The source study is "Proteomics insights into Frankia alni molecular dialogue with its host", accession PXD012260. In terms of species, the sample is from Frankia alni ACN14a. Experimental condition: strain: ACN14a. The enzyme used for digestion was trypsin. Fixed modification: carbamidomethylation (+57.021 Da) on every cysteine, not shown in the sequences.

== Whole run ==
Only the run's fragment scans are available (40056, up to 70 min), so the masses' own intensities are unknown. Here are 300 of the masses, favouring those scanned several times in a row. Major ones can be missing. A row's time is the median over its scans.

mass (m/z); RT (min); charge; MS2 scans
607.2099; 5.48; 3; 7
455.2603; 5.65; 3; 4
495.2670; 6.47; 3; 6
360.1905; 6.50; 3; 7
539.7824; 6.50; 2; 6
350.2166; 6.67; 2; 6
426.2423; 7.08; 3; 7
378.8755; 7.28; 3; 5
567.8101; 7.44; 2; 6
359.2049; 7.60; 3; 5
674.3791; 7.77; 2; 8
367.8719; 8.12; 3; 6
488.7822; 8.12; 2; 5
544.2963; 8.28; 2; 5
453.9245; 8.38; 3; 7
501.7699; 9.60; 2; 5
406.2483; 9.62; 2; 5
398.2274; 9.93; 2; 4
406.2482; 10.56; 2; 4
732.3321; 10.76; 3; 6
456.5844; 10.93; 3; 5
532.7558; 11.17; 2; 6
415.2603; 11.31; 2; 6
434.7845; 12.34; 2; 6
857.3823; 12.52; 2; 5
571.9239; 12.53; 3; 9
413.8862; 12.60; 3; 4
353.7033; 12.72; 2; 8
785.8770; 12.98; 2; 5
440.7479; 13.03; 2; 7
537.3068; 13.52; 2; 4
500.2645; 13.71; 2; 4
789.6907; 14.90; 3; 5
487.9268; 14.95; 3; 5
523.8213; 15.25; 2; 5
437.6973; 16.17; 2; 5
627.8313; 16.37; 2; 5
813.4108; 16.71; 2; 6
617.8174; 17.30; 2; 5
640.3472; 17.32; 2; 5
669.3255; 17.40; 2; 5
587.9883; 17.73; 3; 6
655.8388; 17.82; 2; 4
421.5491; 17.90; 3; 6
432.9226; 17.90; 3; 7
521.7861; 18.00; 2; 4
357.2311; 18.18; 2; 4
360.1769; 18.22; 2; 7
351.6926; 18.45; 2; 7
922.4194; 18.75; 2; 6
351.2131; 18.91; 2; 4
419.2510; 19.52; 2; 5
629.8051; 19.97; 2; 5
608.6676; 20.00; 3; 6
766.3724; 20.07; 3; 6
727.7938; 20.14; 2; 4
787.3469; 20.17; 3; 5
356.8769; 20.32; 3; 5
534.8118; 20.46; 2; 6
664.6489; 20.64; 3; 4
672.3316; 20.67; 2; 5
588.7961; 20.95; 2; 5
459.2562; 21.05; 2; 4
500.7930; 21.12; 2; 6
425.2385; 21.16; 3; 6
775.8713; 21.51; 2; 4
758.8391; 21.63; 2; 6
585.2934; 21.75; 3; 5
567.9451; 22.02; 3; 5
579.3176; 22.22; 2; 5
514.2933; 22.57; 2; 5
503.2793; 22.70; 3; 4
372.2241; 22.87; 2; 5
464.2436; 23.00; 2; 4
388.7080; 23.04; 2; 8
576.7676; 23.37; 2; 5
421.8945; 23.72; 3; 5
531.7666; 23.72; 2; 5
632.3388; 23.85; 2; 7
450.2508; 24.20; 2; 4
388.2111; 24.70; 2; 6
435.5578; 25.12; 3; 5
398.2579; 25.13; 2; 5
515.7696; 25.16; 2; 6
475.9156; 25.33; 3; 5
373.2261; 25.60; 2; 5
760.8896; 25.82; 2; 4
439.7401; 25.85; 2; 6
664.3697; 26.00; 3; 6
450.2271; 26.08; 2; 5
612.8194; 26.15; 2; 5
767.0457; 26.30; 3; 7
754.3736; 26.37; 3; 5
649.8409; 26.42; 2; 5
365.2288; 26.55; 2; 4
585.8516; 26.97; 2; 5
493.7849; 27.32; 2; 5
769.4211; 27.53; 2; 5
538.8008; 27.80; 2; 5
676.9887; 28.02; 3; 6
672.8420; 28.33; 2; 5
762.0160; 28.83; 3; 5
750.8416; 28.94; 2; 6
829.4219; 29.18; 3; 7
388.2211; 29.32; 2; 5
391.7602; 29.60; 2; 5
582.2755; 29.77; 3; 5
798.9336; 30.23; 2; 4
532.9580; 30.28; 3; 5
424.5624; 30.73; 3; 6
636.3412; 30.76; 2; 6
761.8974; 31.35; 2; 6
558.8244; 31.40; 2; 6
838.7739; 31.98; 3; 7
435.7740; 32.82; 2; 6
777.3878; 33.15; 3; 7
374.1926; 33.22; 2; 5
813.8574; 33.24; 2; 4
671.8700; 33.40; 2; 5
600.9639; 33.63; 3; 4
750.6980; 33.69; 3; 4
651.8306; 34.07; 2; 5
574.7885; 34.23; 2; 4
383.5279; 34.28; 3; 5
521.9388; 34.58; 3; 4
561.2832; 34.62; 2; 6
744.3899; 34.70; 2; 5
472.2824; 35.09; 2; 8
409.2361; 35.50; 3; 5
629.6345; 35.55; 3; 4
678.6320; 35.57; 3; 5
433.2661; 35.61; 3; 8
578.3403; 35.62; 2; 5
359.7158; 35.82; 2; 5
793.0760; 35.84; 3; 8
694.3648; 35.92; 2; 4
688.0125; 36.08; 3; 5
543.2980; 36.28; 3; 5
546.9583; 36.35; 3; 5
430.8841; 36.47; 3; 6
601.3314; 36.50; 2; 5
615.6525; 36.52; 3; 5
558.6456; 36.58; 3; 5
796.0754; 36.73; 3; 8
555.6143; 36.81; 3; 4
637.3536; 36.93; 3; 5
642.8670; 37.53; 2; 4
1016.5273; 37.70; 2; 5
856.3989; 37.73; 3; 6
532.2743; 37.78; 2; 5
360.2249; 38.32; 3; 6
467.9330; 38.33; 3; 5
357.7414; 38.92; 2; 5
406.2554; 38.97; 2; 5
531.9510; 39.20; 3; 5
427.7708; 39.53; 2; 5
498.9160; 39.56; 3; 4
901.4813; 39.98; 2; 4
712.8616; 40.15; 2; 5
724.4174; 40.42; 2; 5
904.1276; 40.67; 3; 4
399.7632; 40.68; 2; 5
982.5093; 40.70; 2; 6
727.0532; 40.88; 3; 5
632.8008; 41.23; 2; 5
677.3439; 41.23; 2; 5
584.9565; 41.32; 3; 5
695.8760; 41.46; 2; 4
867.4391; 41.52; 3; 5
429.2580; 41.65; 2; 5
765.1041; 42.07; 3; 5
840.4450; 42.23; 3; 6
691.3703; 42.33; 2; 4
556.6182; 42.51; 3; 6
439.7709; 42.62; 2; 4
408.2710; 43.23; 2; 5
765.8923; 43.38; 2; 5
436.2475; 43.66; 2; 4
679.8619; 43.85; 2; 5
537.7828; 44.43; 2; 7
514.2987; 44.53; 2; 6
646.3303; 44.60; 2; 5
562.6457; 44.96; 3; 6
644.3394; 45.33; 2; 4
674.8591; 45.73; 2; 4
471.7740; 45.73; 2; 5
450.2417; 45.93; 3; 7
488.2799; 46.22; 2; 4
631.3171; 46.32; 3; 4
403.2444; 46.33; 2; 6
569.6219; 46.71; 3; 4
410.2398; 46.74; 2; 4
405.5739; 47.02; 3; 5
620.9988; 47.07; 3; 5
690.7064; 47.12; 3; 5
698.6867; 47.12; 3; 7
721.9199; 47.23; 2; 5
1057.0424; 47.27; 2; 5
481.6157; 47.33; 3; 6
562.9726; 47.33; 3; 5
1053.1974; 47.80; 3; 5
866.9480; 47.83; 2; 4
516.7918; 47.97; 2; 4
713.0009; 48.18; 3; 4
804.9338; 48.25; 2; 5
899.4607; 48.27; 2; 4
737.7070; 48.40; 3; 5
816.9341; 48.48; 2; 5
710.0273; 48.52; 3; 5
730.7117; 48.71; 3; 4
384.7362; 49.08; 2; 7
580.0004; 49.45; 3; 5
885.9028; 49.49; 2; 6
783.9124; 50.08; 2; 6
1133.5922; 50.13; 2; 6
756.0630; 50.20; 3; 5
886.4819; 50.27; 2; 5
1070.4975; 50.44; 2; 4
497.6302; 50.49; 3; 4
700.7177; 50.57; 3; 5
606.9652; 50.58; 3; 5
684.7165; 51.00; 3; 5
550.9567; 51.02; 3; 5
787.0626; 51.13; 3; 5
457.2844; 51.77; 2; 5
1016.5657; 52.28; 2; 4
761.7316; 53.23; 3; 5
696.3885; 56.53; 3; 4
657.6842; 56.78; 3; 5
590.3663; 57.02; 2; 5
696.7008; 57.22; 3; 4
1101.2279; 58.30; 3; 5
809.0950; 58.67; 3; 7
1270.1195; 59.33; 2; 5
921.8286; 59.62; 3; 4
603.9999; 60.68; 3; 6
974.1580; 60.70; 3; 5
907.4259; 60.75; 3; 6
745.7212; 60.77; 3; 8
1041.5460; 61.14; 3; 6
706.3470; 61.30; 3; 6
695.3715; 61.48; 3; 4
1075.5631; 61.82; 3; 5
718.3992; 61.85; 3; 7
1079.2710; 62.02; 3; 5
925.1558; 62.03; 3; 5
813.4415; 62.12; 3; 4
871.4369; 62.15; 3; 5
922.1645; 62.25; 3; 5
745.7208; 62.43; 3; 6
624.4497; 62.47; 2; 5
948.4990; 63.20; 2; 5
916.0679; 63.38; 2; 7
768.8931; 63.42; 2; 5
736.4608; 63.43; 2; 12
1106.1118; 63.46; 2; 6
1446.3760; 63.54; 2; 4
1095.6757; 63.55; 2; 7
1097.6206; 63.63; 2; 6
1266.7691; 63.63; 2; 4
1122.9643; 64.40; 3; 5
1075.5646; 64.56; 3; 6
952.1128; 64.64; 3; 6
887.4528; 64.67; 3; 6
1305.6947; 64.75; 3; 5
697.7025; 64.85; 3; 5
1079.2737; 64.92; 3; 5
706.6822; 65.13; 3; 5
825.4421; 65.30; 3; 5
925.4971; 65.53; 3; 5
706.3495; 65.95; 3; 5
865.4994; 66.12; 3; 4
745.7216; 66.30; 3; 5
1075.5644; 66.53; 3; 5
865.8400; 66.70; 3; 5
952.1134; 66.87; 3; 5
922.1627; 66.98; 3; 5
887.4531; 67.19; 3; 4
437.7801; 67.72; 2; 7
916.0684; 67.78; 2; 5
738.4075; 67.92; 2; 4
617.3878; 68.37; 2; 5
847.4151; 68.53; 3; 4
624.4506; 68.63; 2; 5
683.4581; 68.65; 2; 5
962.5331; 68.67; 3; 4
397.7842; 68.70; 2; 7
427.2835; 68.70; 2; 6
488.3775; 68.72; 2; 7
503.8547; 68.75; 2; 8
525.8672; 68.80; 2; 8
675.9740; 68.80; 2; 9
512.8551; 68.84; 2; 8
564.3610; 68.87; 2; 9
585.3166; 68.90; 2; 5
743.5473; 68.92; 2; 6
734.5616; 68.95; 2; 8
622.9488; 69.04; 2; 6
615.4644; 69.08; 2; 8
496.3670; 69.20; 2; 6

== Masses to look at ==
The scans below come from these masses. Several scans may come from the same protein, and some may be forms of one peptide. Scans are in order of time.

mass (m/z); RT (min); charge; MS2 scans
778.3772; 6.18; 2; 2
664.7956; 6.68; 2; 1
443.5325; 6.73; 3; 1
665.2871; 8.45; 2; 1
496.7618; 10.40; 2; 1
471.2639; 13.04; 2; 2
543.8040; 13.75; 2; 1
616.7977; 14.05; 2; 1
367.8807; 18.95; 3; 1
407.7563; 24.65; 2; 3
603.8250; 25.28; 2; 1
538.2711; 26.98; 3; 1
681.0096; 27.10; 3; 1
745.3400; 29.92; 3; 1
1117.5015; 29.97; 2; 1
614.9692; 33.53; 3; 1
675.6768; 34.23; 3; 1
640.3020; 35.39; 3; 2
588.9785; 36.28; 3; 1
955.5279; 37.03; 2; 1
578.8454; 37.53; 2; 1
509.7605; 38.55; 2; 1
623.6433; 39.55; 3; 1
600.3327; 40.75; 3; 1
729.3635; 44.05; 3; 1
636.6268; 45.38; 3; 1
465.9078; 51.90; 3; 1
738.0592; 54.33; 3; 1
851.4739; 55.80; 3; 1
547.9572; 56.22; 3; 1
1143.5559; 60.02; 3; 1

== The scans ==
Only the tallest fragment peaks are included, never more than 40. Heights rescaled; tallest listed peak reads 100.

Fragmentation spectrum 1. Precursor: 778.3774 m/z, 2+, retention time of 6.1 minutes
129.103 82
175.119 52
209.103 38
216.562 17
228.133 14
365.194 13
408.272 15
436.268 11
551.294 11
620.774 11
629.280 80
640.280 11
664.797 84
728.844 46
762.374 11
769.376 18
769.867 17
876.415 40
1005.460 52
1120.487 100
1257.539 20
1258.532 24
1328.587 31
Candidate: VKAHDENGTTGVGDR
P(correct): 0.99
From: Small ribosomal subunit protein uS17 (rpsQ, Q0RRR2)
Identified fragments:
129.103 82 none
175.119 52 y1
209.103 38 int AH
216.562 17 none
228.133 14 none
365.194 13 none
408.272 15 a4
436.268 11 b4
551.294 11 b5
620.774 11 none
629.280 80 y12^2
640.280 11 none
664.797 84 y13^2
728.844 46 y14^2
762.374 11 y8
769.376 18 precursor-H2O^2
769.867 17 precursor-NH3^2
876.415 40 y9
1005.460 52 y10
1120.487 100 y11
1257.539 20 y12
1258.532 24 y12 M+1
1328.587 31 y13

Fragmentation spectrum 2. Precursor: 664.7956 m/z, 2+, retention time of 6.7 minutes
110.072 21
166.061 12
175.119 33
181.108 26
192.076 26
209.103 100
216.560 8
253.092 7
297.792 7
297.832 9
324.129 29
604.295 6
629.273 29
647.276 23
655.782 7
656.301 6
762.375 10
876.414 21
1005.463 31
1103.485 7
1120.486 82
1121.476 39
Relative to scan 1, the neutral mass is about 227.16 Da lighter. The peaks in common include that scan's y1, y8, y9, y10, y11 and y12^2. Shifted by that mass: scan 1's b4 to 209.103 (b2 here), b5 to 324.129 (b3 here).
Candidate: AHDENGTTGVGDR
P(correct): 0.99
From: Small ribosomal subunit protein uS17 (rpsQ, Q0RRR2)
Identified fragments:
110.072 21 imm. H
166.061 12 none
175.119 33 y1
181.108 26 a2
192.076 26 none
209.103 100 b2
216.560 8 none
253.092 7 int HD
297.792 7 none
297.832 9 none
324.129 29 b3
604.295 6 y6
629.273 29 y12^2
647.276 23 none
655.782 7 precursor-H2O^2
656.301 6 none
762.375 10 y8
876.414 21 y9
1005.463 31 y10
1103.485 7 none
1120.486 82 y11
1121.476 39 none

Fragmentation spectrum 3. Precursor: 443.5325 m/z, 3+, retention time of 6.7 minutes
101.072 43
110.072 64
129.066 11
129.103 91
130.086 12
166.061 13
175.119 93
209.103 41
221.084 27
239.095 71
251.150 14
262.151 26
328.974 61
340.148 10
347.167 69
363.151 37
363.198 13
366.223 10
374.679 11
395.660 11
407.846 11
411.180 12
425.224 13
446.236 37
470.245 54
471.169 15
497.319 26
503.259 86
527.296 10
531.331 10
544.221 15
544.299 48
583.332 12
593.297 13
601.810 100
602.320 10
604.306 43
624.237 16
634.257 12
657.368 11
The same neutral mass as scan 2, at another charge and at about the same time. Recurring here: scan 2's b2, y1 and y6.
Candidate: AHDENGTTGVGDR
P(correct): 0.99
From: Small ribosomal subunit protein uS17 (rpsQ, Q0RRR2)
Identified fragments:
101.072 43 none
110.072 64 imm. H
129.066 11 none
129.103 91 none
130.086 12 none
166.061 13 none
175.119 93 y1
209.103 41 b2
221.084 27 none
239.095 71 none
251.150 14 none
262.151 26 none
328.974 61 none
340.148 10 none
347.167 69 y3
363.151 37 none
363.198 13 none
366.223 10 none
374.679 11 none
395.660 11 none
407.846 11 none
411.180 12 none
425.224 13 none
446.236 37 y4
470.245 54 none
471.169 15 none
497.319 26 none
503.259 86 y5
527.296 10 none
531.331 10 none
544.221 15 none
544.299 48 none
583.332 12 none
593.297 13 none
601.810 100 none
602.320 10 none
604.306 43 y6
624.237 16 b6
634.257 12 none
657.368 11 none

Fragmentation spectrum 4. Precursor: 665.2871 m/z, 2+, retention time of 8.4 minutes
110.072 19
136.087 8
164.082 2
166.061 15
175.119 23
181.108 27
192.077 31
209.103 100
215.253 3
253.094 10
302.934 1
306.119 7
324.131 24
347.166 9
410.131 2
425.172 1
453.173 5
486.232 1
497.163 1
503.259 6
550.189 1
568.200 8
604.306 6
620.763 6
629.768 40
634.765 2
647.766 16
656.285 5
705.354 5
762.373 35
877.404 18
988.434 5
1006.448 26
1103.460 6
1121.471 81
Compared with scan 2, the neutral mass is about 0.98 Da heavier. Shared peaks include that scan's b2, b3, y1, y6 and y8. Shifted by that mass, divided by the ion's charge: that scan's y9 to 877.404, y10 to 1006.448, y11 to 1121.471, y12^2 to 629.768.
Candidate: AHDEN[+0.9840]GTTGVGDR
P(correct): 0.99
From: Small ribosomal subunit protein uS17 (rpsQ, Q0RRR2)
Identified fragments:
110.072 19 imm. H
136.087 8 none
164.082 2 none
166.061 15 none
175.119 23 y1
181.108 27 a2
192.077 31 none
209.103 100 b2
215.253 3 none
253.094 10 int HD
302.934 1 none
306.119 7 b3-H2O
324.131 24 b3
347.166 9 y3
410.131 2 none
425.172 1 none
453.173 5 b4
486.232 1 y5-NH3
497.163 1 int HDEN[+0.9840]
503.259 6 y5
550.189 1 b5-H2O
568.200 8 b5
604.306 6 y6
620.763 6 y12-H2O^2
629.768 40 y12^2
634.765 2 none
647.766 16 none
656.285 5 precursor-H2O^2
705.354 5 y7
762.373 35 y8
877.404 18 y9
988.434 5 y10-H2O
1006.448 26 y10
1103.460 6 y11-H2O
1121.471 81 y11

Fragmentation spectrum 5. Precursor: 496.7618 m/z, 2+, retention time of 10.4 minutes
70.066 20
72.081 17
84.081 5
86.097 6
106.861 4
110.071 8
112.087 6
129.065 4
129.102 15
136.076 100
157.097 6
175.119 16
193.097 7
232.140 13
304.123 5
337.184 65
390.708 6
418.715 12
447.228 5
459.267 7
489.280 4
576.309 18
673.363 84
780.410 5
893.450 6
Candidate: VGYPSKEGR
P(correct): 0.99
From: AAA+ ATPase domain-containing protein (FRAAL5675, Q0RE07)
Identified fragments:
70.066 20 imm. P
72.081 17 imm. V
84.081 5 imm. K-NH3
86.097 6 none
106.861 4 none
110.071 8 none
112.087 6 imm. R-NH3
129.065 4 none
129.102 15 a2
136.076 100 imm. Y
157.097 6 b2
175.119 16 y1
193.097 7 none
232.140 13 y2
304.123 5 none
337.184 65 y6^2
390.708 6 none
418.715 12 y7^2
447.228 5 y8^2
459.267 7 none
489.280 4 y4
576.309 18 y5
673.363 84 y6
780.410 5 none
893.450 6 y8

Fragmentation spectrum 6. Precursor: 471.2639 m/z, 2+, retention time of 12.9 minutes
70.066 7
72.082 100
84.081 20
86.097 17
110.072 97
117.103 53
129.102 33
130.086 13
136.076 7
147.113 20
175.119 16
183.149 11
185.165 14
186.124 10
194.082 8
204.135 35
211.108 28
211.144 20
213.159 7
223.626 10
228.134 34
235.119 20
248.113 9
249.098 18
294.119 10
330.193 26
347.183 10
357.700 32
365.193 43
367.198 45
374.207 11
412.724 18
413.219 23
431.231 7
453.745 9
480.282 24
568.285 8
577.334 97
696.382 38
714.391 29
Candidate: VQHPLYGK
P(correct): 0.99
From: Small ribosomal subunit protein uS17 (rpsQ, Q0RRR2)
Identified fragments:
70.066 7 imm. P
72.082 100 imm. V
84.081 20 imm. K-NH3
86.097 17 imm. L/I
110.072 97 imm. H
117.103 53 none
129.102 33 y1-H2O
130.086 13 y1-NH3
136.076 7 imm. Y
147.113 20 y1
175.119 16 none
183.149 11 int PL-CO
185.165 14 none
186.124 10 y2-H2O
194.082 8 none
204.135 35 y2
211.108 28 b2-NH3
211.144 20 int PL
213.159 7 none
223.626 10 none
228.134 34 b2
235.119 20 int HP
248.113 9 none
249.098 18 none
294.119 10 none
330.193 26 none
347.183 10 b3-H2O
357.700 32 y6^2
365.193 43 b3
367.198 45 y3
374.207 11 int PLY
412.724 18 none
413.219 23 y7-NH3^2
431.231 7 int PLYG
453.745 9 none
480.282 24 y4
568.285 8 none
577.334 97 y5
696.382 38 none
714.391 29 y6

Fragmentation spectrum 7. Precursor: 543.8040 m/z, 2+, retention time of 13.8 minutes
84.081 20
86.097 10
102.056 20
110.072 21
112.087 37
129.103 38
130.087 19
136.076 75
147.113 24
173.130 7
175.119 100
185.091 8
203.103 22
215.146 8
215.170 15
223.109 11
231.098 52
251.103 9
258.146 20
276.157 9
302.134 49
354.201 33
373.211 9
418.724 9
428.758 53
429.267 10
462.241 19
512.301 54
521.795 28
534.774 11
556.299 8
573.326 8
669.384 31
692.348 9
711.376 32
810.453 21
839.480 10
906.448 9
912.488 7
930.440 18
Candidate: TEAVLGANRR
P(correct): 0.90
From: AAA+ ATPase domain-containing protein (FRAAL5675, Q0RE07)
Identified fragments:
84.081 20 none
86.097 10 imm. L/I
102.056 20 imm. E
110.072 21 none
112.087 37 imm. R-NH3
129.103 38 none
130.087 19 none
136.076 75 none
147.113 24 none
173.130 7 none
175.119 100 y1
185.091 8 none
203.103 22 a2
215.146 8 none
215.170 15 none
223.109 11 none
231.098 52 b2
251.103 9 none
258.146 20 none
276.157 9 none
302.134 49 b3
354.201 33 none
373.211 9 none
418.724 9 none
428.758 53 y8^2
429.267 10 none
462.241 19 none
512.301 54 none
521.795 28 none
534.774 11 none
556.299 8 y5-NH3
573.326 8 y5
669.384 31 y6-NH3
692.348 9 none
711.376 32 none
810.453 21 none
839.480 10 y8-NH3
906.448 9 none
912.488 7 b9
930.440 18 none

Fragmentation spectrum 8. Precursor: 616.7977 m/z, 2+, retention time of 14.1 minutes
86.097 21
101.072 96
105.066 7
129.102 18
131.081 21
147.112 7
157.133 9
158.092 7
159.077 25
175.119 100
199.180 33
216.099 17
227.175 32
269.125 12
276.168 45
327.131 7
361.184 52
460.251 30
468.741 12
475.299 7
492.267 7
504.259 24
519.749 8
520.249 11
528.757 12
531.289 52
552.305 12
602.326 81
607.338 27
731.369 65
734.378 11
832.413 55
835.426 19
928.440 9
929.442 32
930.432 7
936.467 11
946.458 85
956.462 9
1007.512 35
Candidate: ASQNTEAAVADR
P(correct): 0.99
From: Small ribosomal subunit protein uS17 (rpsQ, Q0RRR2)
Identified fragments:
86.097 21 none
101.072 96 imm. Q
105.066 7 none
129.102 18 none
131.081 21 a2
147.112 7 none
157.133 9 none
158.092 7 y1-NH3
159.077 25 b2
175.119 100 y1
199.180 33 none
216.099 17 int SQ
227.175 32 none
269.125 12 b3-H2O
276.168 45 none
327.131 7 none
361.184 52 y3
460.251 30 y4
468.741 12 none
475.299 7 none
492.267 7 none
504.259 24 none
519.749 8 none
520.249 11 none
528.757 12 y10-H2O^2
531.289 52 y5
552.305 12 none
602.326 81 y6
607.338 27 none
731.369 65 y7
734.378 11 none
832.413 55 y8
835.426 19 none
928.440 9 y9-H2O
929.442 32 none
930.432 7 none
936.467 11 none
946.458 85 y9
956.462 9 none
1007.512 35 none

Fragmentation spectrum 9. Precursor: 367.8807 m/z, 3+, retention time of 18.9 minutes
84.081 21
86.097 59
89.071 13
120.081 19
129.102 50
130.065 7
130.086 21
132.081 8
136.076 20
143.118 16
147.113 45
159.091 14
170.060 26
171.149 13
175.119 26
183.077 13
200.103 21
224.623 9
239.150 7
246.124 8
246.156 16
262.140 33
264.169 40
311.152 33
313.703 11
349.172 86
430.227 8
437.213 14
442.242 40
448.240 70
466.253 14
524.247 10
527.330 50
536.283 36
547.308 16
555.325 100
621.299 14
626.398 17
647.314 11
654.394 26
Candidate: VREGLVVSDK
P(correct): 0.99
From: Small ribosomal subunit protein uS17 (rpsQ, Q0RRR2)
Identified fragments:
84.081 21 imm. K-NH3
86.097 59 imm. L/I
89.071 13 none
120.081 19 none
129.102 50 y1-H2O
130.065 7 none
130.086 21 y1-NH3
132.081 8 none
136.076 20 none
143.118 16 none
147.113 45 y1
159.091 14 none
170.060 26 none
171.149 13 none
175.119 26 none
183.077 13 none
200.103 21 none
224.623 9 y4^2
239.150 7 b2-NH3
246.124 8 none
246.156 16 none
262.140 33 y2
264.169 40 none
311.152 33 none
313.703 11 none
349.172 86 y3
430.227 8 y4-H2O
437.213 14 none
442.242 40 b4
448.240 70 y4
466.253 14 none
524.247 10 none
527.330 50 a5
536.283 36 none
547.308 16 y5
555.325 100 b5
621.299 14 none
626.398 17 a6
647.314 11 none
654.394 26 b6

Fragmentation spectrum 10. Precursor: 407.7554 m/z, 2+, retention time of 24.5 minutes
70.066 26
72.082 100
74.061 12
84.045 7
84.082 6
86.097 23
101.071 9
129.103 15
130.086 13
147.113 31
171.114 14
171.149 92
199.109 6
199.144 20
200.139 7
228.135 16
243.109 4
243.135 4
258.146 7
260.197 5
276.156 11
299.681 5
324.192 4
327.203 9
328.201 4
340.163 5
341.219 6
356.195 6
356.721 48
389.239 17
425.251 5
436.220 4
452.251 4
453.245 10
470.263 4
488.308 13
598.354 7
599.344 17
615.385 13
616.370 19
Candidate: VVQVLEK
P(correct): 0.99
From: Small ribosomal subunit protein uS17 (rpsQ, Q0RRR2)
Identified fragments:
70.066 26 none
72.082 100 imm. V
74.061 12 none
84.045 7 imm. E-H2O
84.082 6 imm. K-NH3
86.097 23 imm. L/I
101.071 9 imm. Q
129.103 15 y1-H2O
130.086 13 y1-NH3
147.113 31 y1
171.114 14 none
171.149 92 a2
199.109 6 none
199.144 20 b2
200.139 7 int VQ-CO
228.135 16 int VQ
243.109 4 none
243.135 4 int LE
258.146 7 y2-H2O
260.197 5 none
276.156 11 y2
299.681 5 y5-H2O^2
324.192 4 none
327.203 9 b3
328.201 4 none
340.163 5 none
341.219 6 int QVL
356.195 6 none
356.721 48 none
389.239 17 y3
425.251 5 none
436.220 4 none
452.251 4 none
453.245 10 none
470.263 4 int QVLE
488.308 13 y4
598.354 7 y5-H2O
599.344 17 y5-NH3
615.385 13 none
616.370 19 y5

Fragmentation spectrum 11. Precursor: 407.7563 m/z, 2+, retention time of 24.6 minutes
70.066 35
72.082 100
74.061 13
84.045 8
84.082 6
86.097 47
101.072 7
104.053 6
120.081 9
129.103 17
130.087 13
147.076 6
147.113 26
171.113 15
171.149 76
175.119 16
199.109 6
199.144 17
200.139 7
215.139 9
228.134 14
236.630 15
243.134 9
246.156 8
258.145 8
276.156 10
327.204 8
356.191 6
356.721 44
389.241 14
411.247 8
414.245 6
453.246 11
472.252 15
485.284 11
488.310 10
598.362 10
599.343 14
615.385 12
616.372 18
The same precursor as scan 10 and at about the same time. Shared peaks include that scan's b2, b3, y1, y2, y3, y4 and y5.
Candidate: VVQVLEK
P(correct): 0.99
From: Small ribosomal subunit protein uS17 (rpsQ, Q0RRR2)
Identified fragments:
70.066 35 none
72.082 100 imm. V
74.061 13 none
84.045 8 imm. E-H2O
84.082 6 imm. K-NH3
86.097 47 imm. L/I
101.072 7 imm. Q
104.053 6 none
120.081 9 none
129.103 17 y1-H2O
130.087 13 y1-NH3
147.076 6 none
147.113 26 y1
171.113 15 none
171.149 76 a2
175.119 16 none
199.109 6 none
199.144 17 b2
200.139 7 int VQ-CO
215.139 9 int LE-CO
228.134 14 int VQ
236.630 15 none
243.134 9 int LE
246.156 8 none
258.145 8 y2-H2O
276.156 10 y2
327.204 8 b3
356.191 6 none
356.721 44 none
389.241 14 y3
411.247 8 none
414.245 6 none
453.246 11 none
472.252 15 none
485.284 11 none
488.310 10 y4
598.362 10 y5-H2O
599.343 14 y5-NH3
615.385 12 none
616.372 18 y5

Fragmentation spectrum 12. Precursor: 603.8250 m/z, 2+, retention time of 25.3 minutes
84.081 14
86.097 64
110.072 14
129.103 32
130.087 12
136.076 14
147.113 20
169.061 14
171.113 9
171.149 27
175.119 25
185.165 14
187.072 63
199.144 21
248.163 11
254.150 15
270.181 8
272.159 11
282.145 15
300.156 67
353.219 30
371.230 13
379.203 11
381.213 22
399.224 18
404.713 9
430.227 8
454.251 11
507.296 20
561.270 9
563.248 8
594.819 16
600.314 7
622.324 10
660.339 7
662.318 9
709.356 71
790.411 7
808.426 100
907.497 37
Candidate: EGLVVSDKMTK
P(correct): 0.99
From: Small ribosomal subunit protein uS17 (rpsQ, Q0RRR2)
Identified fragments:
84.081 14 imm. K-NH3
86.097 64 imm. L/I
110.072 14 none
129.103 32 y1-H2O
130.087 12 y1-NH3
136.076 14 none
147.113 20 y1
169.061 14 b2-H2O
171.113 9 int GL
171.149 27 int VV-CO
175.119 25 none
185.165 14 none
187.072 63 b2
199.144 21 int VV
248.163 11 y2
254.150 15 none
270.181 8 int GLV
272.159 11 a3
282.145 15 b3-H2O
300.156 67 b3
353.219 30 none
371.230 13 a4
379.203 11 y3
381.213 22 b4-H2O
399.224 18 b4
404.713 9 y7^2
430.227 8 none
454.251 11 y8^2
507.296 20 y4
561.270 9 none
563.248 8 none
594.819 16 precursor-H2O^2
600.314 7 none
622.324 10 y5
660.339 7 none
662.318 9 none
709.356 71 y6
790.411 7 y7-H2O
808.426 100 y7
907.497 37 y8

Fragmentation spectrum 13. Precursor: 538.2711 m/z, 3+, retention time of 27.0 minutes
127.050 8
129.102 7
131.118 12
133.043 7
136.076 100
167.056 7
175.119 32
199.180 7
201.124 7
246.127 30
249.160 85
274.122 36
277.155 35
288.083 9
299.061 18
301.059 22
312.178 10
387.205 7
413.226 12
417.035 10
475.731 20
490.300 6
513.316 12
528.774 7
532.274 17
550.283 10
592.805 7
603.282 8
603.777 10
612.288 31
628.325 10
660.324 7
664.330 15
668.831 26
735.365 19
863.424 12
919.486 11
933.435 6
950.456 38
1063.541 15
Candidate: YLLCISQANHTHR
P(correct): 0.99
From: Oxidoreductase (FRAAL4380, Q0RHK4)
Identified fragments:
127.050 8 none
129.102 7 none
131.118 12 none
133.043 7 imm. C(cam)
136.076 100 imm. Y
167.056 7 none
175.119 32 y1
199.180 7 none
201.124 7 int IS
246.127 30 int LC-CO
249.160 85 a2
274.122 36 int LC
277.155 35 b2
288.083 9 none
299.061 18 none
301.059 22 none
312.178 10 y2
387.205 7 int LLC
413.226 12 y3
417.035 10 none
475.731 20 y8^2
490.300 6 none
513.316 12 none
528.774 7 none
532.274 17 y9^2
550.283 10 y4
592.805 7 none
603.282 8 y10-H2O^2
603.777 10 y10-NH3^2
612.288 31 y10^2
628.325 10 none
660.324 7 y11-NH3^2
664.330 15 y5
668.831 26 y11^2
735.365 19 y6
863.424 12 y7
919.486 11 none
933.435 6 y8-NH3
950.456 38 y8
1063.541 15 none

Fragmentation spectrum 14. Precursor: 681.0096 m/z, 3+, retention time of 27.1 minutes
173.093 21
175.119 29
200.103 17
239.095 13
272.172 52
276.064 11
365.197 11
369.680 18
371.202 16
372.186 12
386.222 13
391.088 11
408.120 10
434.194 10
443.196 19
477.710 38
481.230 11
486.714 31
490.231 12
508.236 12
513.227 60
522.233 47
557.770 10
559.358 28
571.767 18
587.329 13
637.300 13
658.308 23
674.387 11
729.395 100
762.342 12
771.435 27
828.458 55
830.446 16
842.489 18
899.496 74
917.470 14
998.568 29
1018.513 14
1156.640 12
Candidate: RVDEHTM[+15.9949]SAVAGPDAVTLR
P(correct): 0.99
From: Trehalase (FRAAL4527, Q0RH64)
Identified fragments:
173.093 21 none
175.119 29 y1
200.103 17 none
239.095 13 none
272.172 52 none
276.064 11 none
365.197 11 none
369.680 18 b6^2
371.202 16 b3
372.186 12 none
386.222 13 y7^2
391.088 11 none
408.120 10 none
434.194 10 b7-H2O^2
443.196 19 b7^2
477.710 38 b8-H2O^2
481.230 11 none
486.714 31 b8^2
490.231 12 none
508.236 12 none
513.227 60 b9-H2O^2
522.233 47 b9^2
557.770 10 none
559.358 28 y5
571.767 18 b10^2
587.329 13 none
637.300 13 b5
658.308 23 none
674.387 11 y6
729.395 100 none
762.342 12 none
771.435 27 y7
828.458 55 y8
830.446 16 none
842.489 18 none
899.496 74 y9
917.470 14 none
998.568 29 y10
1018.513 14 none
1156.640 12 y12

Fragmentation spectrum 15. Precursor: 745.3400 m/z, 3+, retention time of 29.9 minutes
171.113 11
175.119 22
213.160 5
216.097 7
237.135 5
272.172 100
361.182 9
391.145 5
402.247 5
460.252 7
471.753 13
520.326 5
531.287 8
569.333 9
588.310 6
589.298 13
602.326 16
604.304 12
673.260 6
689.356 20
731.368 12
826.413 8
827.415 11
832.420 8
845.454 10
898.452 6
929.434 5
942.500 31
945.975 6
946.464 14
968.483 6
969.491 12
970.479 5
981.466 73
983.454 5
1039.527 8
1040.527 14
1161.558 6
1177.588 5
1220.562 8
Compared with scan 8, this peptide measures about 1001.42 Da heavier. Shared peaks include scan 8's y1, y3, y4, y5, y6, y7, y8 and y9.
Candidate: AVADETASQEASQNTEAAVADR
P(correct): 0.90
From: Small ribosomal subunit protein uS17 (rpsQ, Q0RRR2)
Identified fragments:
171.113 11 b2
175.119 22 y1
213.160 5 none
216.097 7 none
237.135 5 none
272.172 100 none
361.182 9 y3
391.145 5 none
402.247 5 none
460.252 7 y4
471.753 13 none
520.326 5 none
531.287 8 y5
569.333 9 none
588.310 6 none
589.298 13 none
602.326 16 y6
604.304 12 none
673.260 6 none
689.356 20 none
731.368 12 y7
826.413 8 none
827.415 11 none
832.420 8 y8
845.454 10 none
898.452 6 none
929.434 5 y9-NH3
942.500 31 none
945.975 6 none
946.464 14 y9
968.483 6 none
969.491 12 none
970.479 5 none
981.466 73 none
983.454 5 none
1039.527 8 none
1040.527 14 none
1161.558 6 y11
1177.588 5 none
1220.562 8 none
Further peaks fit a co-eluting peptide: LVVHAAAPCPPEVK/2 at m/z 744.41, with 213.160: b2 | 520.326: b5 | 569.333: y5 | 826.413: y7 | 968.483: y9 | 1039.527: y10

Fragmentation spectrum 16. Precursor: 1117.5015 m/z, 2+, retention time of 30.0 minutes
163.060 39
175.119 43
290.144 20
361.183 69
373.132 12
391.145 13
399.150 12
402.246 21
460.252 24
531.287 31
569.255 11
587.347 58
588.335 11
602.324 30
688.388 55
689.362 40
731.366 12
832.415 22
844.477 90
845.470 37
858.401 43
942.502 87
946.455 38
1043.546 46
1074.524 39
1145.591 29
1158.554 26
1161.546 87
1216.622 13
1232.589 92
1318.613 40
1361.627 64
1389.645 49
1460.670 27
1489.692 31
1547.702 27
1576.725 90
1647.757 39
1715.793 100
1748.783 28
The same neutral mass as scan 15, in a different charge state and at about the same time. Recurring here: that scan's y3, y4, y5, y6, y7, y8, y9 and y11.
Candidate: AVADETASQEASQNTEAAVADR
P(correct): 0.90
From: Small ribosomal subunit protein uS17 (rpsQ, Q0RRR2)
Identified fragments:
163.060 39 none
175.119 43 y1
290.144 20 y2
361.183 69 y3
373.132 12 none
391.145 13 none
399.150 12 none
402.246 21 none
460.252 24 y4
531.287 31 y5
569.255 11 b6-H2O
587.347 58 none
588.335 11 none
602.324 30 y6
688.388 55 none
689.362 40 none
731.366 12 y7
832.415 22 y8
844.477 90 none
845.470 37 none
858.401 43 none
942.502 87 none
946.455 38 y9
1043.546 46 none
1074.524 39 y10
1145.591 29 none
1158.554 26 none
1161.546 87 y11
1216.622 13 none
1232.589 92 y12
1318.613 40 none
1361.627 64 y13
1389.645 49 none
1460.670 27 none
1489.692 31 y14
1547.702 27 none
1576.725 90 y15
1647.757 39 y16
1715.793 100 none
1748.783 28 y17

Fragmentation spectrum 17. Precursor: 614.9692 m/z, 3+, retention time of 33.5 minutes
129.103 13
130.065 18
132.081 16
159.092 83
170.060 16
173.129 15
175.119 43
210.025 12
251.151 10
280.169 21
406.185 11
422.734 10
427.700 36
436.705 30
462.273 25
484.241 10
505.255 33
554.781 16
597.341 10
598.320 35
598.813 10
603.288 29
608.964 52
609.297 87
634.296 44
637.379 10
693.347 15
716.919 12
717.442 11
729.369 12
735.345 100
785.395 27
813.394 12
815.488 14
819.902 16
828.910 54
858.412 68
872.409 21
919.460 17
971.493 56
Candidate: WSALRDEIHTEVCAR
P(correct): 0.99
From: Trehalase (FRAAL4527, Q0RH64)
Identified fragments:
129.103 13 none
130.065 18 none
132.081 16 none
159.092 83 imm. W
170.060 16 none
173.129 15 none
175.119 43 y1
210.025 12 none
251.151 10 int IH
280.169 21 none
406.185 11 y3
422.734 10 none
427.700 36 y7-H2O^2
436.705 30 y7^2
462.273 25 none
484.241 10 y8-H2O^2
505.255 33 y4
554.781 16 b9^2
597.341 10 none
598.320 35 none
598.813 10 none
603.288 29 none
608.964 52 precursor-H2O^3
609.297 87 precursor-NH3^3
634.296 44 y5
637.379 10 none
693.347 15 none
716.919 12 none
717.442 11 none
729.369 12 b6
735.345 100 y6
785.395 27 y13^2
813.394 12 none
815.488 14 none
819.902 16 y14-H2O^2
828.910 54 y14^2
858.412 68 b7
872.409 21 y7
919.460 17 none
971.493 56 b8

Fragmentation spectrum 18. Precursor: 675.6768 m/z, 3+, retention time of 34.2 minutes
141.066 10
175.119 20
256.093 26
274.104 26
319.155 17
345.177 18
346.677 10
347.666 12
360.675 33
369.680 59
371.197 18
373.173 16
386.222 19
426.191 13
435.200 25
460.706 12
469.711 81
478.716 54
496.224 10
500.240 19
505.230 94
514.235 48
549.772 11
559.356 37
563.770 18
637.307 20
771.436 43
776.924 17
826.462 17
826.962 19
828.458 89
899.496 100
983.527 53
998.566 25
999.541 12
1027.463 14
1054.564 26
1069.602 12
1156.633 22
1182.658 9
Compared with scan 14, this peptide measures about 16.00 Da lighter. Shared peaks include scan 14's y1, y5, y7, y7^2, y8, y9, y10 and y12. Shifted by that mass, divided by the ion's charge: that scan's b7^2 to 435.200, b8^2 to 478.716, b9^2 to 514.235, b10^2 to 563.770.
Candidate: RVDEHTMSAVAGPDAVTLR
P(correct): 0.99
From: Trehalase (FRAAL4527, Q0RH64)
Identified fragments:
141.066 10 none
175.119 20 y1
256.093 26 none
274.104 26 none
319.155 17 b5^2
345.177 18 none
346.677 10 none
347.666 12 none
360.675 33 b6-H2O^2
369.680 59 b6^2
371.197 18 none
373.173 16 none
386.222 19 y7^2
426.191 13 b7-H2O^2
435.200 25 b7^2
460.706 12 none
469.711 81 b8-H2O^2
478.716 54 b8^2
496.224 10 none
500.240 19 none
505.230 94 b9-H2O^2
514.235 48 b9^2
549.772 11 none
559.356 37 y5
563.770 18 b10^2
637.307 20 b5
771.436 43 y7
776.924 17 none
826.462 17 none
826.962 19 none
828.458 89 y8
899.496 100 y9
983.527 53 none
998.566 25 y10
999.541 12 none
1027.463 14 b9
1054.564 26 none
1069.602 12 y11
1156.633 22 y12
1182.658 9 none
Further peaks fit a co-eluting peptide: GTDVVDAIAKAPTAAQDRPK/3 at m/z 675.36, with 274.104: b3 | 373.173: b4 | 983.527: y9 | 1054.564: y10 | 1182.658: y11

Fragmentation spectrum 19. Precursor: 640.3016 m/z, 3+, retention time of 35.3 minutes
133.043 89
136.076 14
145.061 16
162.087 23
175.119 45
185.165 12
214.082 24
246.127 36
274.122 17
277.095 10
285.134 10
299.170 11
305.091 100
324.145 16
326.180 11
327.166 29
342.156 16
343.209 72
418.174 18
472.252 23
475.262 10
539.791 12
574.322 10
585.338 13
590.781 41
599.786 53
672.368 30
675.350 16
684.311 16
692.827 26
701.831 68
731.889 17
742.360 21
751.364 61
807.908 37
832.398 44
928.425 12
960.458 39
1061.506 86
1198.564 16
Candidate: SGCLVGFHTQCSIEPAR
P(correct): 0.99
From: Oxidoreductase (FRAAL4380, Q0RHK4)
Identified fragments:
133.043 89 imm. C(cam)
136.076 14 none
145.061 16 b2
162.087 23 none
175.119 45 y1
185.165 12 none
214.082 24 none
246.127 36 int CL-CO
274.122 17 int CL
277.095 10 a3
285.134 10 int FH
299.170 11 none
305.091 100 b3
324.145 16 none
326.180 11 y3-NH3
327.166 29 none
342.156 16 int GFH
343.209 72 y3
418.174 18 b4
472.252 23 y4
475.262 10 none
539.791 12 none
574.322 10 none
585.338 13 y5
590.781 41 y10-H2O^2
599.786 53 y10^2
672.368 30 y6
675.350 16 none
684.311 16 none
692.827 26 y12-H2O^2
701.831 68 y12^2
731.889 17 none
742.360 21 y13-H2O^2
751.364 61 y13^2
807.908 37 y14^2
832.398 44 y7
928.425 12 none
960.458 39 y8
1061.506 86 y9
1198.564 16 y10

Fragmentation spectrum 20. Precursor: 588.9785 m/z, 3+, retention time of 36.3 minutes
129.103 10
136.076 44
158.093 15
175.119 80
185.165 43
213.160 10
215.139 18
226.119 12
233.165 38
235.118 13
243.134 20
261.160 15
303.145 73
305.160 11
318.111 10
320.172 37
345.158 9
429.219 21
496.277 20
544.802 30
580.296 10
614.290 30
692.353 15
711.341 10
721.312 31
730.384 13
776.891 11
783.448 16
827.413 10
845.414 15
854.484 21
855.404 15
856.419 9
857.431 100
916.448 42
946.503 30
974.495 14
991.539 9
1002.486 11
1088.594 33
Candidate: IVDAMFPHAGTHTVLR
P(correct): 0.90
From: Trehalase (FRAAL4527, Q0RH64)
Identified fragments:
129.103 10 none
136.076 44 none
158.093 15 y1-NH3
175.119 80 y1
185.165 43 a2
213.160 10 b2
215.139 18 none
226.119 12 none
233.165 38 none
235.118 13 none
243.134 20 none
261.160 15 none
303.145 73 none
305.160 11 none
318.111 10 int DAM
320.172 37 none
345.158 9 none
429.219 21 none
496.277 20 y9^2
544.802 30 y10^2
580.296 10 none
614.290 30 none
692.353 15 none
711.341 10 none
721.312 31 none
730.384 13 none
776.891 11 y14^2
783.448 16 y7
827.413 10 none
845.414 15 none
854.484 21 y8
855.404 15 none
856.419 9 none
857.431 100 none
916.448 42 none
946.503 30 none
974.495 14 none
991.539 9 y9
1002.486 11 none
1088.594 33 y10

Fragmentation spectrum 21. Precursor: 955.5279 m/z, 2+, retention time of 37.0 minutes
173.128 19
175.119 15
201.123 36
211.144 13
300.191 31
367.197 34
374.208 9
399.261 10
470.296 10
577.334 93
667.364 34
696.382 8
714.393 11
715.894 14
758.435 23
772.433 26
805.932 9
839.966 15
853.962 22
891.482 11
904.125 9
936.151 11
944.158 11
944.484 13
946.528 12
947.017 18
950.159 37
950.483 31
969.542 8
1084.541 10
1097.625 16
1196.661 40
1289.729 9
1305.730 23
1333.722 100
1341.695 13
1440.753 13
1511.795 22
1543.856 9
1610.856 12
Against scan 6, this peptide measures about 968.53 Da heavier. The peaks in common include scan 6's y3, y5 and y6. Shifted by that mass: scan 6's b2 to 1196.661 (b11 here), b3 to 1333.722 (b12 here).
Candidate: TVVVAVEDRVQHPLYGK
P(correct): 0.99
From: Small ribosomal subunit protein uS17 (rpsQ, Q0RRR2)
Identified fragments:
173.128 19 a2
175.119 15 none
201.123 36 b2
211.144 13 int PL
300.191 31 b3
367.197 34 y3
374.208 9 int PLY
399.261 10 b4
470.296 10 b5
577.334 93 y5
667.364 34 b12^2
696.382 8 none
714.393 11 y6
715.894 14 b13^2
758.435 23 none
772.433 26 b14^2
805.932 9 y14^2
839.966 15 none
853.962 22 b15^2
891.482 11 none
904.125 9 none
936.151 11 none
944.158 11 none
944.484 13 none
946.528 12 precursor-H2O^2
947.017 18 precursor-NH3^2
950.159 37 none
950.483 31 none
969.542 8 b9
1084.541 10 none
1097.625 16 y9
1196.661 40 b11
1289.729 9 none
1305.730 23 a12
1333.722 100 b12
1341.695 13 y11
1440.753 13 y12
1511.795 22 y13
1543.856 9 b14
1610.856 12 y14

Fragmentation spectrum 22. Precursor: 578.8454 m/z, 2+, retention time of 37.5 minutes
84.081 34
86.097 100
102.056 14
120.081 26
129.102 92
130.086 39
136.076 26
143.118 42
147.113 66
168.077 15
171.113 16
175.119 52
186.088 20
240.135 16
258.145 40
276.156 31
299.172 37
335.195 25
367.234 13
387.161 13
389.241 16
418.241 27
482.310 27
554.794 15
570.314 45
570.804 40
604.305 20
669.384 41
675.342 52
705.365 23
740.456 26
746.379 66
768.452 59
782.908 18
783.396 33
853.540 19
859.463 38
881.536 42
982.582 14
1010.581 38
Relative to scan 11, the neutral mass is about 342.18 Da heavier. Shared peaks include scan 11's y1, y2 and y3. Moved by the same mass: scan 11's b3 to 669.384 (b5 here).
Candidate: WRVVQVLEK
P(correct): 0.99
From: Small ribosomal subunit protein uS17 (rpsQ, Q0RRR2)
Identified fragments:
84.081 34 imm. K-NH3
86.097 100 imm. L/I
102.056 14 imm. E
120.081 26 none
129.102 92 y1-H2O
130.086 39 y1-NH3
136.076 26 none
143.118 42 none
147.113 66 y1
168.077 15 none
171.113 16 none
175.119 52 none
186.088 20 none
240.135 16 none
258.145 40 y2-H2O
276.156 31 y2
299.172 37 none
335.195 25 b5^2
367.234 13 none
387.161 13 none
389.241 16 y3
418.241 27 none
482.310 27 none
554.794 15 none
570.314 45 none
570.804 40 none
604.305 20 none
669.384 41 b5
675.342 52 none
705.365 23 none
740.456 26 a6
746.379 66 none
768.452 59 b6
782.908 18 none
783.396 33 none
853.540 19 a7
859.463 38 none
881.536 42 b7
982.582 14 a8
1010.581 38 b8

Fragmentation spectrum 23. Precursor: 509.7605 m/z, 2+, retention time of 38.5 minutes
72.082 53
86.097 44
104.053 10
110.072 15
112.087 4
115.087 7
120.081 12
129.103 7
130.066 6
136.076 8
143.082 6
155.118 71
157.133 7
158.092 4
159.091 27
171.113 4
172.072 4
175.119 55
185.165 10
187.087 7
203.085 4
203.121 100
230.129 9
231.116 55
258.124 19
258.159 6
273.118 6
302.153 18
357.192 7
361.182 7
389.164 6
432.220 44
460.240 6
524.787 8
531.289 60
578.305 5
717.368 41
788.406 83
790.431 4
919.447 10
Candidate: VMAWVAADR
P(correct): 0.99
From: Trehalase (FRAAL4527, Q0RH64)
Identified fragments:
72.082 53 imm. V
86.097 44 none
104.053 10 imm. M
110.072 15 none
112.087 4 imm. R-NH3
115.087 7 int AA-CO
120.081 12 none
129.103 7 none
130.066 6 none
136.076 8 none
143.082 6 int AA
155.118 71 none
157.133 7 none
158.092 4 y1-NH3
159.091 27 imm. W
171.113 4 int VA
172.072 4 none
175.119 55 y1
185.165 10 none
187.087 7 none
203.085 4 int MA
203.121 100 a2
230.129 9 int AW-CO
231.116 55 b2
258.124 19 int AW
258.159 6 none
273.118 6 y2-NH3
302.153 18 b3
357.192 7 int AWV
361.182 7 y3
389.164 6 int MAW
432.220 44 y4
460.240 6 none
524.787 8 none
531.289 60 y5
578.305 5 none
717.368 41 y6
788.406 83 y7
790.431 4 none
919.447 10 y8

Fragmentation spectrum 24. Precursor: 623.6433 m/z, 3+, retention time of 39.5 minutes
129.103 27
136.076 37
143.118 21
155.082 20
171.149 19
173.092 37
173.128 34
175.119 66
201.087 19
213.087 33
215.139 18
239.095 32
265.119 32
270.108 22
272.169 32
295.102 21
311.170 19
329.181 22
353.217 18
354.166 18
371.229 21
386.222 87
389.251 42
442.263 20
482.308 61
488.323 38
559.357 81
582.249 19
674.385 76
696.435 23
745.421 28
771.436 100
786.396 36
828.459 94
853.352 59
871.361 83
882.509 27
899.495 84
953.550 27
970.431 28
Compared with scan 18, the neutral mass is about 156.10 Da lighter. Recurring here: scan 18's y1, y5, y7, y7^2, y8 and y9. Moved by the same mass: that scan's b9 to 871.361 (b8 here).
Candidate: VDEHTMSAVAGPDAVTLR
P(correct): 0.99
From: Trehalase (FRAAL4527, Q0RH64)
Identified fragments:
129.103 27 none
136.076 37 none
143.118 21 none
155.082 20 int GP
171.149 19 none
173.092 37 none
173.128 34 none
175.119 66 y1
201.087 19 none
213.087 33 int PD
215.139 18 int TL
239.095 32 none
265.119 32 none
270.108 22 int GPD
272.169 32 none
295.102 21 none
311.170 19 none
329.181 22 y6-NH3^2
353.217 18 none
354.166 18 none
371.229 21 none
386.222 87 y7^2
389.251 42 y3
442.263 20 none
482.308 61 none
488.323 38 y4
559.357 81 y5
582.249 19 b5
674.385 76 y6
696.435 23 none
745.421 28 none
771.436 100 y7
786.396 36 none
828.459 94 y8
853.352 59 b8-H2O
871.361 83 b8
882.509 27 none
899.495 84 y9
953.550 27 none
970.431 28 b9

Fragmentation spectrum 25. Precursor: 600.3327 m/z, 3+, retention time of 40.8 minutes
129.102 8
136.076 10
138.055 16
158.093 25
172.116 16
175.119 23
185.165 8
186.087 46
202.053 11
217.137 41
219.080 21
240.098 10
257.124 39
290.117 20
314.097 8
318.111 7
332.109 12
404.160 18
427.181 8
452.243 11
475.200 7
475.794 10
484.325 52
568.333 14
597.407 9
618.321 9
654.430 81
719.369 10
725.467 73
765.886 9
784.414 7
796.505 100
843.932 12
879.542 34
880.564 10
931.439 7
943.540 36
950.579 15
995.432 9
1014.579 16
Candidate: no confident match

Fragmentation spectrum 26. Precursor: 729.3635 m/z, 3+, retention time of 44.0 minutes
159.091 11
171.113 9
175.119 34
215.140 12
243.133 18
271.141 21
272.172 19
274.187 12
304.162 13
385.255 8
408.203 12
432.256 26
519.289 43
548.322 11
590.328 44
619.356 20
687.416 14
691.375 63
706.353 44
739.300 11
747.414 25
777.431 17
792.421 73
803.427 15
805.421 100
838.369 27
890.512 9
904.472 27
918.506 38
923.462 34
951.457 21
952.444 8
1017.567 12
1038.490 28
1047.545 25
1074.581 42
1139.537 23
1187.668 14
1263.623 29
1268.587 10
Candidate: YRGDTLVLETDMTTASGTVR
P(correct): 0.99
From: Trehalase (FRAAL4527, Q0RH64)
Identified fragments:
159.091 11 none
171.113 9 none
175.119 34 y1
215.140 12 int TL
243.133 18 int LE
271.141 21 none
272.172 19 none
274.187 12 y2
304.162 13 none
385.255 8 none
408.203 12 none
432.256 26 y4
519.289 43 y5
548.322 11 none
590.328 44 y6
619.356 20 none
687.416 14 none
691.375 63 y7
706.353 44 b6
739.300 11 none
747.414 25 none
777.431 17 a7
792.421 73 y8
803.427 15 none
805.421 100 b7
838.369 27 none
890.512 9 a8
904.472 27 none
918.506 38 b8
923.462 34 y9
951.457 21 none
952.444 8 none
1017.567 12 none
1038.490 28 y10
1047.545 25 b9
1074.581 42 none
1139.537 23 y11
1187.668 14 none
1263.623 29 b11
1268.587 10 y12
Further peaks fit a co-eluting peptide: AAQLGLTTAVVEER/2 at m/z 729.40, with 271.141: b3 | 304.162: y2 | 803.427: y7 | 904.472: y8 | 1074.581: y10 | 1187.668: y11

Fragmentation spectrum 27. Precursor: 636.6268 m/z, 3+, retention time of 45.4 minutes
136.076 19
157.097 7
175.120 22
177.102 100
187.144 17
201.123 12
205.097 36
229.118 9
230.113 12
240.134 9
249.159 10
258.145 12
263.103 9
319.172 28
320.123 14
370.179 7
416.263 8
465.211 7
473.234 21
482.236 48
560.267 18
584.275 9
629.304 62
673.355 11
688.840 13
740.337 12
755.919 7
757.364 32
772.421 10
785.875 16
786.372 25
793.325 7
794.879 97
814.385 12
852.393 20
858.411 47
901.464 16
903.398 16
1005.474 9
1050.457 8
Candidate: GFDPDRNTFTQFYGSR
P(correct): 0.99
From: Trehalase (FRAAL4527, Q0RH64)
Identified fragments:
136.076 19 imm. Y
157.097 7 none
175.120 22 y1
177.102 100 a2
187.144 17 none
201.123 12 none
205.097 36 b2
229.118 9 none
230.113 12 int TQ
240.134 9 none
249.159 10 none
258.145 12 none
263.103 9 int FD
319.172 28 y3
320.123 14 b3
370.179 7 y6-H2O^2
416.263 8 none
465.211 7 y4-NH3
473.234 21 none
482.236 48 y4
560.267 18 none
584.275 9 int PDRNT
629.304 62 y5
673.355 11 none
688.840 13 y11^2
740.337 12 y6-NH3
755.919 7 none
757.364 32 y6
772.421 10 none
785.875 16 y13-H2O^2
786.372 25 y13-NH3^2
793.325 7 none
794.879 97 y13^2
814.385 12 none
852.393 20 y14^2
858.411 47 y7
901.464 16 none
903.398 16 b8
1005.474 9 y8
1050.457 8 b9

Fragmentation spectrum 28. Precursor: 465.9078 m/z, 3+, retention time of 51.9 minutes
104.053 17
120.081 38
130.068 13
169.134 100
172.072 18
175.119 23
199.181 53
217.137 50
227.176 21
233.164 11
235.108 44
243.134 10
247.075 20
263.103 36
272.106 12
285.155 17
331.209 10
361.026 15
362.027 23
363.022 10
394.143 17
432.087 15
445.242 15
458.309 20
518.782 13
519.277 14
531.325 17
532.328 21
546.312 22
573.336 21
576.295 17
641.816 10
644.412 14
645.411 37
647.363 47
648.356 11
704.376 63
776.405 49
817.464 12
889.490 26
Candidate: LMDFLETGWRK
P(correct): 0.99
From: Trehalase (FRAAL4527, Q0RH64)
Identified fragments:
104.053 17 imm. M
120.081 38 imm. F
130.068 13 none
169.134 100 none
172.072 18 none
175.119 23 none
199.181 53 none
217.137 50 a2
227.176 21 none
233.164 11 none
235.108 44 none
243.134 10 none
247.075 20 none
263.103 36 none
272.106 12 none
285.155 17 none
331.209 10 none
361.026 15 none
362.027 23 none
363.022 10 none
394.143 17 int MDF
432.087 15 none
445.242 15 none
458.309 20 none
518.782 13 y8^2
519.277 14 none
531.325 17 none
532.328 21 none
546.312 22 y4
573.336 21 none
576.295 17 y9^2
641.816 10 y10^2
644.412 14 none
645.411 37 none
647.363 47 y5
648.356 11 none
704.376 63 none
776.405 49 y6
817.464 12 none
889.490 26 y7

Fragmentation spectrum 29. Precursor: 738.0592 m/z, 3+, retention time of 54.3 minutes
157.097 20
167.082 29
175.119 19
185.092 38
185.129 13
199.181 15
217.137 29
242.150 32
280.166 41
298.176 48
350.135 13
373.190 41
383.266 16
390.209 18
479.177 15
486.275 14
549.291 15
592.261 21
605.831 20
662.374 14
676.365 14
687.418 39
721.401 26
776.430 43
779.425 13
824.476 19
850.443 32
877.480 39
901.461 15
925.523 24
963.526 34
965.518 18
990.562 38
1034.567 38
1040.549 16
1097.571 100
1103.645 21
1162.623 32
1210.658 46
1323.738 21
Candidate: PSLIEDYALIGDTHSAALVAR
P(correct): 0.99
From: Trehalase (FRAAL4527, Q0RH64)
Identified fragments:
157.097 20 a2
167.082 29 b2-H2O
175.119 19 y1
185.092 38 b2
185.129 13 none
199.181 15 none
217.137 29 none
242.150 32 none
280.166 41 b3-H2O
298.176 48 b3
350.135 13 int DYA
373.190 41 none
383.266 16 none
390.209 18 none
479.177 15 int EDYA
486.275 14 none
549.291 15 y11^2
592.261 21 none
605.831 20 y12^2
662.374 14 y13^2
676.365 14 none
687.418 39 y7
721.401 26 none
776.430 43 none
779.425 13 y15^2
824.476 19 y8
850.443 32 none
877.480 39 none
901.461 15 y17^2
925.523 24 y9
963.526 34 none
965.518 18 none
990.562 38 none
1034.567 38 none
1040.549 16 y10
1097.571 100 y11
1103.645 21 none
1162.623 32 none
1210.658 46 y12
1323.738 21 y13
Further peaks fit a co-eluting peptide: LAGAGAALEFAIGTGR/2 at m/z 737.90, with 185.129: b2 | 242.150: b3 | 390.209: y4 | 721.401: y7 | 850.443: y8 | 963.526: y9 | 1034.567: y10 | 1162.623: y12

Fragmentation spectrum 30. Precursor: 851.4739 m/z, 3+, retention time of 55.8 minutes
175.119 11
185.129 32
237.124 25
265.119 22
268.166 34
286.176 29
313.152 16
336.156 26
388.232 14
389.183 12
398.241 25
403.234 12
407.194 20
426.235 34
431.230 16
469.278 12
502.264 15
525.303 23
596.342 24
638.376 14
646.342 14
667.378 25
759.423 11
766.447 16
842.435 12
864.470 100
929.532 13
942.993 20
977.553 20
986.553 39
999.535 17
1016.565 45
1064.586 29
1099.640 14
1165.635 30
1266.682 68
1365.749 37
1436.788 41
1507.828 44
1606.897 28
Candidate: ALTYAPTGGIVAAVTTSLPEHIGGVR selected as M+1
P(correct): 0.99
From: Trehalase (FRAAL4527, Q0RH64)
Identified fragments:
175.119 11 y1
185.129 32 b2
237.124 25 int TY-CO
265.119 22 int TY
268.166 34 b3-H2O
286.176 29 b3
313.152 16 int PTGG
336.156 26 int TYA
388.232 14 y4
389.183 12 none
398.241 25 none
403.234 12 none
407.194 20 none
426.235 34 int PTGGI
431.230 16 b4-H2O
469.278 12 none
502.264 15 b5-H2O
525.303 23 int PTGGIV
596.342 24 none
638.376 14 y6
646.342 14 none
667.378 25 none
759.423 11 none
766.447 16 none
842.435 12 none
864.470 100 y8
929.532 13 none
942.993 20 none
977.553 20 y9
986.553 39 none
999.535 17 none
1016.565 45 y21^2
1064.586 29 y10
1099.640 14 none
1165.635 30 y11
1266.682 68 y12
1365.749 37 y13
1436.788 41 y14
1507.828 44 y15
1606.897 28 y16

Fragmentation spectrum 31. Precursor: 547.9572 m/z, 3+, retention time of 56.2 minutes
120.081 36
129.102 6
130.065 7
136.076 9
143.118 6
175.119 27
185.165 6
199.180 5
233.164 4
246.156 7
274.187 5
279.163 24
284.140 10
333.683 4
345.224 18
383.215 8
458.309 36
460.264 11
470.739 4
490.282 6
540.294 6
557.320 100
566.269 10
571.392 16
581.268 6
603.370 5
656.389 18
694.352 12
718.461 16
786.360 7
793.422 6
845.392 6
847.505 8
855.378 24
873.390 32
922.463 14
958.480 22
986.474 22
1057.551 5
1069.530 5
Candidate: FRFDYGSIVPWVR
P(correct): 0.99
From: Trehalase (FRAAL4527, Q0RH64)
Identified fragments:
120.081 36 imm. F
129.102 6 none
130.065 7 none
136.076 9 imm. Y
143.118 6 none
175.119 27 y1
185.165 6 none
199.180 5 none
233.164 4 none
246.156 7 none
274.187 5 y2
279.163 24 y4^2
284.140 10 int PW
333.683 4 none
345.224 18 none
383.215 8 none
458.309 36 none
460.264 11 y3
470.739 4 none
490.282 6 none
540.294 6 y4-NH3
557.320 100 y4
566.269 10 b4
571.392 16 none
581.268 6 none
603.370 5 none
656.389 18 y5
694.352 12 none
718.461 16 none
786.360 7 b6
793.422 6 none
845.392 6 a7
847.505 8 none
855.378 24 b7-H2O
873.390 32 b7
922.463 14 none
958.480 22 a8
986.474 22 b8
1057.551 5 none
1069.530 5 none
Further peaks fit a co-eluting peptide: LGTHGDLVEFLLVAR/3 at m/z 547.31, with 246.156: y2 | 345.224: y3 | 458.309: y4 | 571.392: y5 | 581.268: b6 | 694.352: b7 | 718.461: y6 | 793.422: b8 | 847.505: y7 | 922.463: b9 | 1069.530: b10

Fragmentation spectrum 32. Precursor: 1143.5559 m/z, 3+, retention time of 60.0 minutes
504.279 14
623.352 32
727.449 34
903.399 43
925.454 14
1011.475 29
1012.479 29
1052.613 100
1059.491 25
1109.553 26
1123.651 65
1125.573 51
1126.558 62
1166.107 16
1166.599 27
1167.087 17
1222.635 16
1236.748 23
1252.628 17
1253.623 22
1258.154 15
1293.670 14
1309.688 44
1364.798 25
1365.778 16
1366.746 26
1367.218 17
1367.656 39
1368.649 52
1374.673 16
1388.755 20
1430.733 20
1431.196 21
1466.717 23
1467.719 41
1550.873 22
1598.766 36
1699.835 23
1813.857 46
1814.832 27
Candidate: FDSPSCFAALLGDADDGHWQIAPVEPVLGVSR selected as M+2
P(correct): 0.90
From: Trehalase (FRAAL4527, Q0RH64)
Identified fragments:
504.279 14 none
623.352 32 none
727.449 34 y7
903.399 43 none
925.454 14 none
1011.475 29 none
1012.479 29 none
1052.613 100 y10
1059.491 25 none
1109.553 26 y21^2
1123.651 65 y11
1125.573 51 none
1126.558 62 none
1166.107 16 y22^2
1166.599 27 y22^2 M+1
1167.087 17 none
1222.635 16 y23^2
1236.748 23 y12
1252.628 17 none
1253.623 22 none
1258.154 15 y24^2
1293.670 14 y25^2
1309.688 44 none
1364.798 25 y13
1365.778 16 none
1366.746 26 none
1367.218 17 y26^2
1367.656 39 none
1368.649 52 none
1374.673 16 none
1388.755 20 none
1430.733 20 none
1431.196 21 none
1466.717 23 none
1467.719 41 none
1550.873 22 y14
1598.766 36 none
1699.835 23 none
1813.857 46 none
1814.832 27 none

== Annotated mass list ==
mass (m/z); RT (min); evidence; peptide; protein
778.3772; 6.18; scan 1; VKAHDENGTTGVGDR; rpsQ
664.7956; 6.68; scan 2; AHDENGTTGVGDR; rpsQ
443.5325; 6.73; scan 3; AHDENGTTGVGDR; rpsQ
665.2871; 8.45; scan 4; AHDEN[+0.9840]GTTGVGDR; rpsQ
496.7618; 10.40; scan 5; VGYPSKEGR; AAA+ ATPase domain-containing protein (Q0RE07)
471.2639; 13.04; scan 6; VQHPLYGK; rpsQ
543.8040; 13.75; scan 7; TEAVLGANRR; AAA+ ATPase domain-containing protein (Q0RE07)
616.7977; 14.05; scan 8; ASQNTEAAVADR; rpsQ
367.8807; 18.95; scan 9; VREGLVVSDK; rpsQ
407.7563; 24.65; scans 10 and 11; VVQVLEK; rpsQ
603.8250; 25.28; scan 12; EGLVVSDKMTK; rpsQ
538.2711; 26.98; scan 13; YLLCISQANHTHR; Oxidoreductase (Q0RHK4)
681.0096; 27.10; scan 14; RVDEHTM[+15.9949]SAVAGPDAVTLR; Trehalase (Q0RH64)
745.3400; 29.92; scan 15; AVADETASQEASQNTEAAVADR; rpsQ
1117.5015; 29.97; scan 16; AVADETASQEASQNTEAAVADR; rpsQ
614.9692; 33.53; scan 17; WSALRDEIHTEVCAR; Trehalase (Q0RH64)
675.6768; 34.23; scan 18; RVDEHTMSAVAGPDAVTLR; Trehalase (Q0RH64)
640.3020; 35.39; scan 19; SGCLVGFHTQCSIEPAR; Oxidoreductase (Q0RHK4)
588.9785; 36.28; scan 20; IVDAMFPHAGTHTVLR; Trehalase (Q0RH64)
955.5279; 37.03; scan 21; TVVVAVEDRVQHPLYGK; rpsQ
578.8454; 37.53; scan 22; WRVVQVLEK; rpsQ
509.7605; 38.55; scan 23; VMAWVAADR; Trehalase (Q0RH64)
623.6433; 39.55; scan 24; VDEHTMSAVAGPDAVTLR; Trehalase (Q0RH64)
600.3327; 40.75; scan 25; no label; -
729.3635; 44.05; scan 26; YRGDTLVLETDMTTASGTVR; Trehalase (Q0RH64)
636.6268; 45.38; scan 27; GFDPDRNTFTQFYGSR; Trehalase (Q0RH64)
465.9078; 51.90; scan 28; LMDFLETGWRK; Trehalase (Q0RH64)
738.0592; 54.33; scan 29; PSLIEDYALIGDTHSAALVAR; Trehalase (Q0RH64)
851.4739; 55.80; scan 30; ALTYAPTGGIVAAVTTSLPEHIGGVR selected as M+1; Trehalase (Q0RH64)
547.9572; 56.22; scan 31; FRFDYGSIVPWVR; Trehalase (Q0RH64)
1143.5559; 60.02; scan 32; FDSPSCFAALLGDADDGHWQIAPVEPVLGVSR selected as M+2; Trehalase (Q0RH64)

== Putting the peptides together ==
- Scans 1, 2, 3, 4, 6, 8, 9, 10, 11, 12, 15, 16, 21 and 22: 10 peptides of Small ribosomal subunit protein uS17 (rpsQ, Q0RRR2). These scans cover residues 3-24, 29-58, 66-80 and 95-103 of its 105 residues.
- Scans 5 and 7: 2 peptides of AAA+ ATPase domain-containing protein (FRAAL5675, Q0RE07). These scans cover residues 441-449 and 671-680 of its 793 residues.
- Scans 13 and 19: 2 peptides of Oxidoreductase (FRAAL4380, Q0RHK4). These scans cover residues 31-60 of its 163 residues.
- Scans 14, 17, 18, 20, 23, 24, 26, 27, 28, 29, 30, 31 and 32: 12 peptides of Trehalase (FRAAL4527, Q0RH64). These scans cover residues 2-22, 34-65, 67-102, 119-150, 230-255, 392-402, 422-430 and 447-477 of its 628 residues.